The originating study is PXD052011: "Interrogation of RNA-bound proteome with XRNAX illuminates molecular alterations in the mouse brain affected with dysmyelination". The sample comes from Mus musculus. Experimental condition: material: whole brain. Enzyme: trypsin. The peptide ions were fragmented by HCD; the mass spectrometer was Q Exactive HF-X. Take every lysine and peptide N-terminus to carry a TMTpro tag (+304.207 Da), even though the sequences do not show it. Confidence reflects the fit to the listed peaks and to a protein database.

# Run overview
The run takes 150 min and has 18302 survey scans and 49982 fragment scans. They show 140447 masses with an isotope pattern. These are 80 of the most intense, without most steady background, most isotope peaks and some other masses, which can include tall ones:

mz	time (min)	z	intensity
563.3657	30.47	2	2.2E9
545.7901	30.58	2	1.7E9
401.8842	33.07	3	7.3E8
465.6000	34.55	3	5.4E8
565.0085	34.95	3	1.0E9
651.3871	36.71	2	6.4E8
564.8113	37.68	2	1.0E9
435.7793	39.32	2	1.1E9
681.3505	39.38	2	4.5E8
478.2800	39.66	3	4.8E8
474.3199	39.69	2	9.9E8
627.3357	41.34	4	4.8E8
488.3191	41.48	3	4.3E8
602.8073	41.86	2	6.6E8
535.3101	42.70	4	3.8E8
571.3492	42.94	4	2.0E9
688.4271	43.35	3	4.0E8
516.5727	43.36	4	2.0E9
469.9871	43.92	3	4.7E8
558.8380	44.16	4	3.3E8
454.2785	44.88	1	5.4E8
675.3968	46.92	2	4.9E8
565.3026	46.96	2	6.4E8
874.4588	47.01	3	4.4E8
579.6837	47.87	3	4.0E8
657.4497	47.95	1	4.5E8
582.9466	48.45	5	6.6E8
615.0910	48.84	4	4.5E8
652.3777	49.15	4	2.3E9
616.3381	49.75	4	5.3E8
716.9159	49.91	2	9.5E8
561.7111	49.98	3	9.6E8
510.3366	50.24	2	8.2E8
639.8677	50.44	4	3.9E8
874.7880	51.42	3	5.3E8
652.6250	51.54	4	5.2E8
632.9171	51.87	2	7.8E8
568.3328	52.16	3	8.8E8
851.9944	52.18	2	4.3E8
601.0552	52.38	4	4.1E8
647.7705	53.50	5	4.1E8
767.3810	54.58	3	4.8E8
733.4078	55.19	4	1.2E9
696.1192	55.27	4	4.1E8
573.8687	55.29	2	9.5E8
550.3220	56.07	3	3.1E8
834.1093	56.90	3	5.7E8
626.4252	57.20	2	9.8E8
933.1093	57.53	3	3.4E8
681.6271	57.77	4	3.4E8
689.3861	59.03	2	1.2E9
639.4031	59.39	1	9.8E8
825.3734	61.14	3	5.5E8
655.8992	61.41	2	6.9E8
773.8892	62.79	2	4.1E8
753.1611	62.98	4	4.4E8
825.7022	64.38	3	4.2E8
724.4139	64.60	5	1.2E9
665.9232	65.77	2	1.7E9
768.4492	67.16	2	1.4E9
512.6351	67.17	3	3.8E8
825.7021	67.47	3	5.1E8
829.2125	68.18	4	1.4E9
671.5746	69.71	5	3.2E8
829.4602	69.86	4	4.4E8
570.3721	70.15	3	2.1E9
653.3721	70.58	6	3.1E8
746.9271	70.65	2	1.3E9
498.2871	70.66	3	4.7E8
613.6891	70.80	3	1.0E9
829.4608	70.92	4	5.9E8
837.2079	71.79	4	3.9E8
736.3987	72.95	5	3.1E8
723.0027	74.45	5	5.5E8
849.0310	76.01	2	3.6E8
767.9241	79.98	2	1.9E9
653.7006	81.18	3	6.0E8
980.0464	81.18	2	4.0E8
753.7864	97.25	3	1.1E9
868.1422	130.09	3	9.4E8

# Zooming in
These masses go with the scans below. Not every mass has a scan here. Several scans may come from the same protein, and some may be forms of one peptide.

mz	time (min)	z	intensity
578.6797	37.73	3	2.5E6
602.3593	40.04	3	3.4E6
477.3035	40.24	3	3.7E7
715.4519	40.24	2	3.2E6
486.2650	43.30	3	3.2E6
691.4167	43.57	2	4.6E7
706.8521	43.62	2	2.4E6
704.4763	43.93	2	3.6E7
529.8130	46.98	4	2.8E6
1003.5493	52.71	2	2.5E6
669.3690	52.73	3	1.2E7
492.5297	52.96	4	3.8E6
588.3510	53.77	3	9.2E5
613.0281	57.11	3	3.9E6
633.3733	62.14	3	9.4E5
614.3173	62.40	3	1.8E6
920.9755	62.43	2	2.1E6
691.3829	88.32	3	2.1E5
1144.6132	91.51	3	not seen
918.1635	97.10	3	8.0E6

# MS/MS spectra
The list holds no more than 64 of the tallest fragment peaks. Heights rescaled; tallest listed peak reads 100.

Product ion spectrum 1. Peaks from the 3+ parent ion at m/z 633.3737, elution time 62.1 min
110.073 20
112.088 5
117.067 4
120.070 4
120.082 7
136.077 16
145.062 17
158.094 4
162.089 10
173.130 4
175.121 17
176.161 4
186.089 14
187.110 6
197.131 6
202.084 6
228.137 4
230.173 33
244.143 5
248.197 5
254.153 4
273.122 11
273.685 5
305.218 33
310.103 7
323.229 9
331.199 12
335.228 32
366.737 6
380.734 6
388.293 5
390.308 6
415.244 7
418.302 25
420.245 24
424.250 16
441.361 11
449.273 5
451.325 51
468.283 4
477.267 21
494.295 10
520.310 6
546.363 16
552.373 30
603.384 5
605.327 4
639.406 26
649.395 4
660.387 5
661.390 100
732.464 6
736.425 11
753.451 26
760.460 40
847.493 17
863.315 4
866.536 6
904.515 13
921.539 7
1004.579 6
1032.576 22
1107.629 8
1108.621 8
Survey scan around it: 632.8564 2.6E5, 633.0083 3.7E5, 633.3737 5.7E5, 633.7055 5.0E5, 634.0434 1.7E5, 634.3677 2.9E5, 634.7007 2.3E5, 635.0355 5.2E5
Interpretation: LQDVSGQLNSTK (confidence 0.99)
Interpreted peaks:
451.325  y1
552.373  y2
639.406  y3
753.451  y4
866.536  y5
418.302  b1
546.363  b2
661.390  b3
760.460  b4
847.493  b5
904.515  b6
1032.576  b7
736.425  y4-NH3
390.308  a1
732.464  a4
1004.579  a7
117.067  int(SG-CO)
145.062  int(SG)
158.094  int(GQ-CO)
186.089  int(GQ)
187.110  int(VS)
202.084  int(NS)
228.137  int(LN)
273.122  int(SGQ)
305.218  whole tag

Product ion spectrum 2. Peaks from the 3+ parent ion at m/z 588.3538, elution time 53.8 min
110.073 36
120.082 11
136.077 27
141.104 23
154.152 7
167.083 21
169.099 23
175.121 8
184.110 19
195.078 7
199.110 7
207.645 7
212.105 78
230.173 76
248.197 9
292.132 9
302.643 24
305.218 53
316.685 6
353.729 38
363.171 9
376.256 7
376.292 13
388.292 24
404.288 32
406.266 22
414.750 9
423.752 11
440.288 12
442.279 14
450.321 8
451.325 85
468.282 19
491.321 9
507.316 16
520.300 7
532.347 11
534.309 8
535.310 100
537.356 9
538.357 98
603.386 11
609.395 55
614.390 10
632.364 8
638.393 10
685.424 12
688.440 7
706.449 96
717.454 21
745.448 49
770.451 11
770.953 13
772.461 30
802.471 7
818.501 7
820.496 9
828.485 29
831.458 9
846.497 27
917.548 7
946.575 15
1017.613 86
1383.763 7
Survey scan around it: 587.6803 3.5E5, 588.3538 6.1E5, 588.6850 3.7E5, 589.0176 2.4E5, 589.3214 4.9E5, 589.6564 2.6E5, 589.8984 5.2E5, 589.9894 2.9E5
Interpretation: TEPLTPNPASK (confidence 0.99)
Interpreted peaks:
451.325  y1
538.357  y2
609.395  y3
706.449  y4
353.729  y4^2
820.496  y5
917.548  y6
406.266  b1
535.310  b2
632.364  b3
745.448  b4
846.497  b5
688.440  y4-H2O
828.485  b5-H2O
507.316  a2
717.454  a4
818.501  a5
141.104  int(PA-CO)
169.099  int(PA)
184.110  int(PN-CO)
199.110  int(TP)
212.105  int(PN)
305.218  whole tag

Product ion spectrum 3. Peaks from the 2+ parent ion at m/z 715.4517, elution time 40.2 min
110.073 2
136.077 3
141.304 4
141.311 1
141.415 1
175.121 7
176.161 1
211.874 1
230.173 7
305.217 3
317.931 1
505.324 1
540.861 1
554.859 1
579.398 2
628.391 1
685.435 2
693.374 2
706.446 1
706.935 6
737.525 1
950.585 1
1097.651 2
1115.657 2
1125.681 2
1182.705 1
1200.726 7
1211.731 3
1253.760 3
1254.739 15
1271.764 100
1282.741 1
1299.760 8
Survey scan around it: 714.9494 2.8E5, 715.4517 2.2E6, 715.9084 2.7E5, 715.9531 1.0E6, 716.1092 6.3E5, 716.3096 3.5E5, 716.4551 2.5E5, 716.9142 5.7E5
Interpretation: KGAGSVFR (confidence 0.90)
Interpreted peaks:
175.121  y1
693.374  y7
737.525  b1
505.324  b5^2
554.859  b6^2
628.391  b7^2
706.446  prec-H2O^2
706.935  prec-NH3^2
305.217  whole tag

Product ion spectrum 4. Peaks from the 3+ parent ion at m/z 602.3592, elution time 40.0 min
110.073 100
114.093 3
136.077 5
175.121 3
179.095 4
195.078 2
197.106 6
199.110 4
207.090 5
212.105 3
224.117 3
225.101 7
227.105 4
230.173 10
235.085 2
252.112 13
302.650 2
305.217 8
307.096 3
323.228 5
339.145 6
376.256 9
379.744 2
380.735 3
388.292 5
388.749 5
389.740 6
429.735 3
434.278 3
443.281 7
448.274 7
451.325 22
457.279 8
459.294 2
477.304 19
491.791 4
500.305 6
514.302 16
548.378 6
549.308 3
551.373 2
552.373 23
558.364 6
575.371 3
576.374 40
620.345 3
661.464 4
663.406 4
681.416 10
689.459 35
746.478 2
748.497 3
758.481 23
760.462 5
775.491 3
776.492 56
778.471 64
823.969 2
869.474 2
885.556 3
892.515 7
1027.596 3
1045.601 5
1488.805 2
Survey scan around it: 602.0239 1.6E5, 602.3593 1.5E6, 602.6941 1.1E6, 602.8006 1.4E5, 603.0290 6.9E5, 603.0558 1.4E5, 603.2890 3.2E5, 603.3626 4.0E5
Interpretation: ATVISHNPETK (confidence 0.99)
Interpreted peaks:
451.325  y1
552.373  y2
681.416  y3
778.471  y4
389.740  y4^2
892.515  y5
376.256  b1
477.304  b2
576.374  b3
689.459  b4
776.492  b5
457.279  b6^2
1027.596  b7
514.302  b7^2
663.406  y3-H2O
760.462  y4-H2O
380.735  y4-H2O^2
459.294  b2-H2O
558.364  b3-H2O
758.481  b5-H2O
448.274  b6-H2O^2
548.378  a3
661.464  a4
748.497  a5
197.106  int(SH-CO)
199.110  int(PE-CO)
207.090  int(SH-H2O)
212.105  int(NP)
224.117  int(HN-CO)
225.101  int(SH)
227.105  int(PE)
252.112  int(HN)
339.145  int(SHN)
110.073  imm(H)
305.217  whole tag

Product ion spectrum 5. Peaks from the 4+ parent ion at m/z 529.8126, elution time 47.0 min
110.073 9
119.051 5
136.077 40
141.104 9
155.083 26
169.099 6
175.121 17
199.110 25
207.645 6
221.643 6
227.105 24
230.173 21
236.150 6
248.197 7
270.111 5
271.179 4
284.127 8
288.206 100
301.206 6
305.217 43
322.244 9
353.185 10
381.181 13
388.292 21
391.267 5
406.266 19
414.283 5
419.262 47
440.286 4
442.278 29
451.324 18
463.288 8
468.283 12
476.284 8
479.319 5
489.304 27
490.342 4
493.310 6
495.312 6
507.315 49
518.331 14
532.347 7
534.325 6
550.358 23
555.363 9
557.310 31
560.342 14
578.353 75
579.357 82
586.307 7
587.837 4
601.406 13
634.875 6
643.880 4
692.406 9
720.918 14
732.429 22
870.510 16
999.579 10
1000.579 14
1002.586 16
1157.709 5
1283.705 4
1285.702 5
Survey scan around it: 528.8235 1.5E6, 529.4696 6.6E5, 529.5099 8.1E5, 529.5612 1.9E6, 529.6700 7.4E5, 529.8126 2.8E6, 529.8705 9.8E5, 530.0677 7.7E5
Interpretation: TTAPGPEPAKPGDLR at M+1 (confidence 0.99)
Interpreted peaks:
175.121  y1
288.206  y2
557.310  y5
495.312  y6^2
1157.709  y8
579.357  y8^2
643.880  y9^2
692.406  y10^2
720.918  y11^2
406.266  b1
507.315  b2
578.353  b3
732.429  b5
271.179  y2-NH3
634.875  y9-H2O^2
489.304  b2-H2O
560.342  b3-H2O
479.319  a2
550.358  a3
141.104  int(AP-CO)
155.083  int(PG)
169.099  int(AP)
199.110  int(PE-CO)
227.105  int(PE)
270.111  int(PGD)
284.127  int(GPE)
381.181  int(PGPE)
601.406  int(PAK)
870.510  int(PAKPGD)
305.217  whole tag

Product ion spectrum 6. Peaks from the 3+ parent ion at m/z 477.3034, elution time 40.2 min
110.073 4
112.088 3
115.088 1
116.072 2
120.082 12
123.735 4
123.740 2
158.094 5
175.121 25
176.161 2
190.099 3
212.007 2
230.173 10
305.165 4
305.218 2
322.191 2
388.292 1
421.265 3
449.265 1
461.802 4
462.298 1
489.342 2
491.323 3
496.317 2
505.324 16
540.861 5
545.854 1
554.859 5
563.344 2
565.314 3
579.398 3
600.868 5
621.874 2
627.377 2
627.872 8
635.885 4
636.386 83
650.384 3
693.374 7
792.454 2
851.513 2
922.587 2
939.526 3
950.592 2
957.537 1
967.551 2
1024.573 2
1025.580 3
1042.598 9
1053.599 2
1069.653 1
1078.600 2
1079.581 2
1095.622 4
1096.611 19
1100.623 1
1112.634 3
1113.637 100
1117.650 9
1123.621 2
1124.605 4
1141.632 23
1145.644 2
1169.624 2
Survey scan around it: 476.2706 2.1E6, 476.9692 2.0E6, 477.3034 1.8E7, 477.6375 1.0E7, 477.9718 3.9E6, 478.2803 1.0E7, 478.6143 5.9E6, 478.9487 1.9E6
Same neutral mass as scan 3, at another charge and at about the same time. Recurring here: that scan's b5^2, b6^2, y1 and y7.
Interpretation: KGAGSVFR (confidence 0.99)
Interpreted peaks:
175.121  y1
322.191  y2
565.314  y5
693.374  y7
461.802  b4^2
505.324  b5^2
554.859  b6^2
158.094  y1-NH3
305.165  y2-NH3
496.317  b5-H2O^2
545.854  b6-H2O^2
112.088  imm(R-NH3)
120.082  imm(F)
305.218  whole tag

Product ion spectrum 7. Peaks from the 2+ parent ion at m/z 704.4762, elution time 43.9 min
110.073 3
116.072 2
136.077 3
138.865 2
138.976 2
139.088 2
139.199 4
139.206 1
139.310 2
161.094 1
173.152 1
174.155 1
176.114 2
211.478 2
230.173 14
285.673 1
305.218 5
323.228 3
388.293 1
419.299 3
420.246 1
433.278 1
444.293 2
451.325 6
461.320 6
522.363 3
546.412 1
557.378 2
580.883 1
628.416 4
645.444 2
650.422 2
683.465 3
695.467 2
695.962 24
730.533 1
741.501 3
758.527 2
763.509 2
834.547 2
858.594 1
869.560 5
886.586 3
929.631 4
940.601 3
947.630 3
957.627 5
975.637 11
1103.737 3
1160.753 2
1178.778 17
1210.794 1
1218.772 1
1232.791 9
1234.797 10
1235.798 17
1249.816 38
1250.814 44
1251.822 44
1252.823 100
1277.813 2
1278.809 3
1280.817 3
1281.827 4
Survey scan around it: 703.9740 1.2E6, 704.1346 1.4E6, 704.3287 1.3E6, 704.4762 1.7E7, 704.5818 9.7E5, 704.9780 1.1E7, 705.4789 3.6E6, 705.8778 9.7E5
Interpretation: RLALAQK (confidence 0.65) / RLAALQK (confidence 0.10)
The peaks leave doubt about the order of one residue pair.
Interpreted peaks (best match):
451.325  y1
650.422  y3
763.509  y4
834.547  y5
947.630  y6
461.320  b1
645.444  b3
758.527  b4
957.627  b6
557.378  b2-NH3
628.416  b3-NH3
741.501  b4-NH3
940.601  b6-NH3
546.412  a2
730.533  a4
929.631  a6
695.467  prec-H2O^2
695.962  prec-NH3^2
305.218  whole tag

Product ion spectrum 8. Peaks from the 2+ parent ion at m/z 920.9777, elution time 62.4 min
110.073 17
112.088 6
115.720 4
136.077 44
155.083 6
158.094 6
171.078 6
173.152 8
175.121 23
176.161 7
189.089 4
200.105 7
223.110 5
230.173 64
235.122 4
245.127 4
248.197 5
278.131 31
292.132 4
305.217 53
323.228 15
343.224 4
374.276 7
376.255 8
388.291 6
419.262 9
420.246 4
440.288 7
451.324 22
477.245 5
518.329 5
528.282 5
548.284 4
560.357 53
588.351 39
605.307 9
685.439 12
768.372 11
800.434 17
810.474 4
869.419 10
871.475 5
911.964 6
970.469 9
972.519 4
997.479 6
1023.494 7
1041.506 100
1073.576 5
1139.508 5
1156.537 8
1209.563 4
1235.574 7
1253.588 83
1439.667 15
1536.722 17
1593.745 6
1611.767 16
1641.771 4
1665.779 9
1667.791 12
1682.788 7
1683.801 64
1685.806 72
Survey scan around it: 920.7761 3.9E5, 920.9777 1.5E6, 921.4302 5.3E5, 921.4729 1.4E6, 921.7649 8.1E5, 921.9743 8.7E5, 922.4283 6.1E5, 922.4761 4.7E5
Interpretation: PWPDATTYGAGSASR (confidence 0.99)
Interpreted peaks:
175.121  y1
477.245  y5
548.284  y6
605.307  y7
768.372  y8
869.419  y9
970.469  y10
1041.506  y11
1156.537  y12
1253.588  y13
1439.667  y14
588.351  b2
800.434  b4
871.475  b5
972.519  b6
1073.576  b7
158.094  y1-NH3
245.127  y2-NH3
1023.494  y11-H2O
1139.508  y12-NH3
1235.574  y13-H2O
374.276  a1
560.357  a2
911.964  prec-H2O^2
292.132  int(YGA)
112.088  imm(R-NH3)
136.077  imm(Y)
305.217  whole tag

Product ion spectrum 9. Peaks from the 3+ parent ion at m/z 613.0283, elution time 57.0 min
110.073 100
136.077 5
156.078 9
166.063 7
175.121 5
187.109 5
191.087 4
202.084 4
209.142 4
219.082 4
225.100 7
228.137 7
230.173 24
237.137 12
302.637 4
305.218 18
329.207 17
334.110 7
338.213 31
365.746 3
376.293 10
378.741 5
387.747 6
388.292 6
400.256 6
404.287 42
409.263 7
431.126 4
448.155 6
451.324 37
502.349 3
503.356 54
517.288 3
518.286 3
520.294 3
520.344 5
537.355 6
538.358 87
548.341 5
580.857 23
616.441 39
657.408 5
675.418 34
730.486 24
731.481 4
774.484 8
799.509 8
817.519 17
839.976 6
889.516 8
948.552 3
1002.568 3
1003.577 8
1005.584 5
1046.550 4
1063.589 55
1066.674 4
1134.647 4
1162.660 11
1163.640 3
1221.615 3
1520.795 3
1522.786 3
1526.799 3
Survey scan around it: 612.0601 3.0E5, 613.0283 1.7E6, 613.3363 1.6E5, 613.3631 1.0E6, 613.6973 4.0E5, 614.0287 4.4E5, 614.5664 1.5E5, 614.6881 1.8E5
Interpretation: VVLNSMDVHSK (confidence 0.99)
Interpreted peaks:
451.324  y1
538.358  y2
675.418  y3
338.213  y3^2
774.484  y4
387.747  y4^2
889.516  y5
404.287  b1
503.356  b2
616.441  b3
730.486  b4
817.519  b5
948.552  b6
1063.589  b7
1162.660  b8
520.344  y2-H2O
657.408  y3-H2O
329.207  y3-H2O^2
378.741  y4-H2O^2
799.509  b5-H2O
376.293  a1
191.087  int(SM-CO)
202.084  int(NS)
209.142  int(VH-CO)
219.082  int(SM)
225.100  int(HS)
228.137  int(LN)
237.137  int(VH)
334.110  int(SMD)
448.155  int(NSMD)
110.073  imm(H)
305.218  whole tag

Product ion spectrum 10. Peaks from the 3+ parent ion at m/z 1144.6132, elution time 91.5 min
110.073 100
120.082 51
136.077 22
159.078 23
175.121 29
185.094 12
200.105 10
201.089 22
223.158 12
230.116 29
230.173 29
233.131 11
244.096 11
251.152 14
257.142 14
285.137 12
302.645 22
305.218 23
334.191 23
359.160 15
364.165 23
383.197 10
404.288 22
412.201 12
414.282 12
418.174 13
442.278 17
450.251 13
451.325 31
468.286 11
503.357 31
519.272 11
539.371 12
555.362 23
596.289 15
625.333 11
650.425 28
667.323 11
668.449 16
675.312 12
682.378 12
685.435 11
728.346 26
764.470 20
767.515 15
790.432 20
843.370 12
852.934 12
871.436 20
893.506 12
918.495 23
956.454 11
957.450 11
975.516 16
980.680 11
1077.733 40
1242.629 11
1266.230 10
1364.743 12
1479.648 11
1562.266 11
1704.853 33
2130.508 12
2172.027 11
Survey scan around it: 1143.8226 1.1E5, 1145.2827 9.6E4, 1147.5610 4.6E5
Interpretation: EEQVQGPVELLSIPEDAPEKDWASR at M+1 (confidence 0.85)
Interpreted peaks:
175.121  y1
519.272  y4
682.378  y9^2
1704.853  y12
852.934  y12^2
790.432  b4
918.495  b5
975.516  b6
305.218  whole tag

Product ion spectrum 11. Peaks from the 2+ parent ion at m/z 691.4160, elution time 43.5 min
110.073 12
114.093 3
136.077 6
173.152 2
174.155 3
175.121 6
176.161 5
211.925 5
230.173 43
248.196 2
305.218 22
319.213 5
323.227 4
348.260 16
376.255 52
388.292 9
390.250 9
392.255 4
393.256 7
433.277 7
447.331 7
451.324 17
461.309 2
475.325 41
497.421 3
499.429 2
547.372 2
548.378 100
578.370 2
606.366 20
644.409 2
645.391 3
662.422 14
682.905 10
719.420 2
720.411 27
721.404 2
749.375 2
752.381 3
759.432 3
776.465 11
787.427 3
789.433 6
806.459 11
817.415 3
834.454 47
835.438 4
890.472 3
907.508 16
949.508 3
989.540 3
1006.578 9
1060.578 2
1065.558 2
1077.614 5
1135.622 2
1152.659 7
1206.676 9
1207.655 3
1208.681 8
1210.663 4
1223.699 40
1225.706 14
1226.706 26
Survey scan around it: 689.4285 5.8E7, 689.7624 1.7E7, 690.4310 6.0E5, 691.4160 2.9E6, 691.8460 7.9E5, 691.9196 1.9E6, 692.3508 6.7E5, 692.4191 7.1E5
Interpretation: AMVNNPK (confidence 0.55) / AMNVNPK (confidence 0.20)
The peaks leave doubt about the order of one residue pair.
Interpreted peaks (best match):
451.324  y1
548.378  y2
662.422  y3
776.465  y4
1006.578  y6
376.255  b1
606.366  b3
720.411  b4
834.454  b5
644.409  y3-H2O
645.391  y3-NH3
348.260  a1
578.370  a3
806.459  a5
682.905  prec-NH3^2
305.218  whole tag

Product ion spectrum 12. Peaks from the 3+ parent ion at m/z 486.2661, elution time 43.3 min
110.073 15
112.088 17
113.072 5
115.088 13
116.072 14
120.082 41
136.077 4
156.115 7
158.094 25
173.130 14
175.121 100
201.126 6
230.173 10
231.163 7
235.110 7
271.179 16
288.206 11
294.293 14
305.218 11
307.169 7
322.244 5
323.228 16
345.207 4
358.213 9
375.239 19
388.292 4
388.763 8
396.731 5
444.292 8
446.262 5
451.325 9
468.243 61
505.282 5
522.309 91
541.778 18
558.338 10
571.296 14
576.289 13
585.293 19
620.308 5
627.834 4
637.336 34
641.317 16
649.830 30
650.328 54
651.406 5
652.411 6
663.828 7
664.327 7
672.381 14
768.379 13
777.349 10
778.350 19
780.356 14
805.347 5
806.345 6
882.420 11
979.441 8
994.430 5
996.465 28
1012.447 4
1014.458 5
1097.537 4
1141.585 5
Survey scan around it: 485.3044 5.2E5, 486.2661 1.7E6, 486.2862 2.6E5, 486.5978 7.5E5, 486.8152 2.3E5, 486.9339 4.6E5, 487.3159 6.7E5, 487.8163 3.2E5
Interpretation: RNNMDFSIR (confidence 0.99)
Interpreted peaks:
175.121  y1
288.206  y2
375.239  y3
522.309  y4
637.336  y5
768.379  y6
882.420  y7
996.465  y8
231.163  b1^2
345.207  b3^2
468.243  b5^2
541.778  b6^2
585.293  b7^2
158.094  y1-NH3
271.179  y2-NH3
358.213  y3-NH3
505.282  y4-NH3
620.308  y5-NH3
979.441  y8-NH3
558.338  b2-NH3
672.381  b3-NH3
576.289  b7-H2O^2
173.130  int(SI-CO)
201.126  int(SI)
235.110  int(FS)
112.088  imm(R-NH3)
120.082  imm(F)
305.218  whole tag

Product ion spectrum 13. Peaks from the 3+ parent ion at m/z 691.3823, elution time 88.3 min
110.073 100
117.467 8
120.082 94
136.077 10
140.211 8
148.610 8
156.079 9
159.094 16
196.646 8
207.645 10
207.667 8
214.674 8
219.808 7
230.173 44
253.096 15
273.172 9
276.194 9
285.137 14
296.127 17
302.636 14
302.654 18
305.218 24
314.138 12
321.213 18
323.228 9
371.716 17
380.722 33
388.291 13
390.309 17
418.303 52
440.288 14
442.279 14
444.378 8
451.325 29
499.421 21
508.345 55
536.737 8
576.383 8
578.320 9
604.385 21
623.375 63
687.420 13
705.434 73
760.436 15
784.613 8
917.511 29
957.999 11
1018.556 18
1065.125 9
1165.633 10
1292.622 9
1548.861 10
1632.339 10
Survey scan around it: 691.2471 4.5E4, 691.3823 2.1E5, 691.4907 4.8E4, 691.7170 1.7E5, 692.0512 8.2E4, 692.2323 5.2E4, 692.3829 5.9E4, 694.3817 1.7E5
Interpretation: IWTPDTFFHN(+0.98)GK (confidence 0.99)
Interpreted peaks:
451.325  y1
508.345  y2
623.375  y3
760.436  y4
380.722  y4^2
578.320  y7^2
418.303  b1
604.385  b2
705.434  b3
917.511  b5
1018.556  b6
1165.633  b7
687.420  b3-H2O
390.309  a1
576.383  a2
253.096  int(HN(+0.98))
285.137  int(FH)
296.127  int(TPD-H2O)
314.138  int(TPD)
110.073  imm(H)
120.082  imm(F)
159.094  imm(W)
305.218  whole tag

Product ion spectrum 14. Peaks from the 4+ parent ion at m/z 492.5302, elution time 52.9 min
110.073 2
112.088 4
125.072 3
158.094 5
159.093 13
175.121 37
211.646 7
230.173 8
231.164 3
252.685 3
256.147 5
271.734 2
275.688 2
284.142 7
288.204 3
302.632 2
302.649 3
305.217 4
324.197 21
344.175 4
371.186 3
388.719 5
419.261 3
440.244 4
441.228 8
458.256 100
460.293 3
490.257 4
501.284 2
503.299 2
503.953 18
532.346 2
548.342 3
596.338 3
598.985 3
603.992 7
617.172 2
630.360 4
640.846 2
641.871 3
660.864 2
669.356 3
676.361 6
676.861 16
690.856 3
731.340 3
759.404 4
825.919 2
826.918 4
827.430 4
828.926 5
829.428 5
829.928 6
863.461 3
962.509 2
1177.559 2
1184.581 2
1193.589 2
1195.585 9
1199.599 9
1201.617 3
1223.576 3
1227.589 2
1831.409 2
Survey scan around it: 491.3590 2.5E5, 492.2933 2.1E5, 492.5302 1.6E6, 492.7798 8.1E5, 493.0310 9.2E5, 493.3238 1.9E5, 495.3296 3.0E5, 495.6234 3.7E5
Interpretation: RADEWKDPWR (confidence 0.99)
Interpreted peaks:
175.121  y1
458.256  y3
503.299  y5^2
596.338  y6^2
660.864  y7^2
231.164  b1^2
324.197  b3^2
388.719  b4^2
962.509  b5
503.953  b7^3
158.094  y1-NH3
344.175  y2-NH3
440.244  y3-H2O
441.228  y3-NH3
630.360  b3-NH3
759.404  b4-NH3
256.147  int(PW-CO)
284.142  int(PW)
548.342  int(KD)
863.461  int(DEWK)
112.088  imm(R-NH3)
159.093  imm(W)
305.217  whole tag

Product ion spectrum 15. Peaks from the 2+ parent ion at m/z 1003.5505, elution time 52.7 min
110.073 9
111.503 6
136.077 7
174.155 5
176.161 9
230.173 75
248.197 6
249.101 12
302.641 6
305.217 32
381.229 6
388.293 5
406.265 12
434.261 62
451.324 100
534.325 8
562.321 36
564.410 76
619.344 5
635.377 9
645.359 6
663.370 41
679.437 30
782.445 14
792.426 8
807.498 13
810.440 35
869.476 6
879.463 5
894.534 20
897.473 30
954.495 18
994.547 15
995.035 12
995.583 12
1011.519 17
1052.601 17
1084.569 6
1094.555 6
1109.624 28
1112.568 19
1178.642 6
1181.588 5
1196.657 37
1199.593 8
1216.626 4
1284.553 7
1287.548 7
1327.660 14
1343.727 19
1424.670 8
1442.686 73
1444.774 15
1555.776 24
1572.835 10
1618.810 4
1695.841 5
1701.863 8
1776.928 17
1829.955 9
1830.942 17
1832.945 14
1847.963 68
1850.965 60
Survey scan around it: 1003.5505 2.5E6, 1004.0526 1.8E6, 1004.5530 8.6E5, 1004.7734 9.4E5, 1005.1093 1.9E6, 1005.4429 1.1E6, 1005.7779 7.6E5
Interpretation: EQTFSGGTSQDIK (confidence 0.99)
Interpreted peaks:
451.324  y1
564.410  y2
679.437  y3
807.498  y4
894.534  y5
995.583  y6
1052.601  y7
1109.624  y8
1196.657  y9
1343.727  y10
1444.774  y11
1572.835  y12
434.261  b1
562.321  b2
663.370  b3
810.440  b4
897.473  b5
954.495  b6
1011.519  b7
1112.568  b8
1199.593  b9
1327.660  b10
1442.686  b11
1555.776  b12
1178.642  y9-H2O
645.359  b3-H2O
792.426  b4-H2O
879.463  b5-H2O
1094.555  b8-H2O
1181.588  b9-H2O
1424.670  b11-H2O
406.265  a1
534.325  a2
635.377  a3
782.445  a4
869.476  a5
1084.569  a8
994.547  prec-H2O^2
995.035  prec-NH3^2
305.217  whole tag

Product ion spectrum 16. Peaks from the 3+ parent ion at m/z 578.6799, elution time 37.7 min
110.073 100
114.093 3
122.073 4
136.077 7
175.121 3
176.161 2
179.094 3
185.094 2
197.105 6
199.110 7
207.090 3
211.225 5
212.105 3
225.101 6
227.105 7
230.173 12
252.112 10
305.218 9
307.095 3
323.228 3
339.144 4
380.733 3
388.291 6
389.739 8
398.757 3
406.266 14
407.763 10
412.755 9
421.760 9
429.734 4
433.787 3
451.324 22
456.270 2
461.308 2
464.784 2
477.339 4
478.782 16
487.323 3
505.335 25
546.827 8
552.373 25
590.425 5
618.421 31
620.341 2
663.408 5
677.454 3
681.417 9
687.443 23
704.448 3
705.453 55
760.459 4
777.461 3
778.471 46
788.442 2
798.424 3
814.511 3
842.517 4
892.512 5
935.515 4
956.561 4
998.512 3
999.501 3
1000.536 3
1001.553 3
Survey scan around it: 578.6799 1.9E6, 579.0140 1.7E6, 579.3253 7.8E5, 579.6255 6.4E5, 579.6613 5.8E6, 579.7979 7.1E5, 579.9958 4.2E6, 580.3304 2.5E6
Compared with scan 4, this peptide measures about 71.04 Da lighter. The peaks in common include that scan's y1, y2, y3, y4, y4^2 and y5. Moved by the same mass, divided by the ion's charge: that scan's b2 to 406.266 (b1 here), b3 to 505.335 (b2 here), b4 to 618.421 (b3 here), b5 to 705.453 (b4 here), b6^2 to 421.760 (b5^2 here).
Interpretation: TVISHNPETK (confidence 0.99)
Interpreted peaks:
451.324  y1
552.373  y2
681.417  y3
778.471  y4
389.739  y4^2
892.512  y5
406.266  b1
505.335  b2
618.421  b3
705.453  b4
842.517  b5
421.760  b5^2
956.561  b6
478.782  b6^2
663.408  y3-H2O
760.459  y4-H2O
380.733  y4-H2O^2
487.323  b2-H2O
687.443  b4-H2O
412.755  b5-H2O^2
477.339  a2
590.425  a3
677.454  a4
197.105  int(SH-CO)
199.110  int(PE-CO)
207.090  int(SH-H2O)
212.105  int(NP)
225.101  int(SH)
227.105  int(PE)
252.112  int(HN)
339.144  int(SHN)
110.073  imm(H)
305.218  whole tag

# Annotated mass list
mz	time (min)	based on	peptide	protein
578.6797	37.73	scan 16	TVISHNPETK	Rpl8
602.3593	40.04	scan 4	ATVISHNPETK	Rpl8
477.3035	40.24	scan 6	KGAGSVFR	Rpl8
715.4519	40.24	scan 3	KGAGSVFR	Rpl8
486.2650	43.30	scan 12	RNNMDFSIR	Sirpa
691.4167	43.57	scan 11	AMVNNPK (uncertain)	-
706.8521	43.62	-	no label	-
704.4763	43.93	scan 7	RLALAQK (uncertain)	-
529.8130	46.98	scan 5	TTAPGPEPAKPGDLR at M+1	Zc3h18
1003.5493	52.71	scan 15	EQTFSGGTSQDIK	Thrap3
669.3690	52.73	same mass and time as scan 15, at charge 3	EQTFSGGTSQDIK	Thrap3
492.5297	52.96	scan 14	RADEWKDPWR	Zc3h18
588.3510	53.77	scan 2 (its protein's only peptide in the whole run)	TEPLTPNPASK	Chd9 (rests on one peptide)
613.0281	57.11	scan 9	VVLNSMDVHSK	a variant or close relative of Sirpa
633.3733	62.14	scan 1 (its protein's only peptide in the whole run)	LQDVSGQLNSTK	Brd2 (rests on one peptide)
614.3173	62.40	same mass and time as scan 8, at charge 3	PWPDATTYGAGSASR	Thrap3
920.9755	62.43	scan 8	PWPDATTYGAGSASR	Thrap3
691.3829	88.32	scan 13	IWTPDTFFHN(+0.98)GK	Gabra1 (or a close relative)
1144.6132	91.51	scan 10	EEQVQGPVELLSIPEDAPEKDWASR at M+1	Esf1
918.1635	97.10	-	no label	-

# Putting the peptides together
- Scans 3, 4, 6 and 16: 3 peptides of Large ribosomal subunit protein uL2 (Rpl8, P62918). These scans cover residues 10-17 and 134-144 of its 257 residues.
- Scans 5 and 14: 2 peptides of Zinc finger CCCH domain-containing protein 18 (Zc3h18, Q0P678). These scans cover residues 507-516 and 648-662 of its 948 residues.
- Scans 8 and 15: 2 peptides of Thyroid hormone receptor-associated protein 3 (Thrap3, Q569Z6). These scans cover residues 203-215 and 222-236 of its 951 residues.
- Scans 9 and 12: 2 peptides of Tyrosine-protein phosphatase non-receptor type substrate 1 (Sirpa, P97797) or of its close relatives.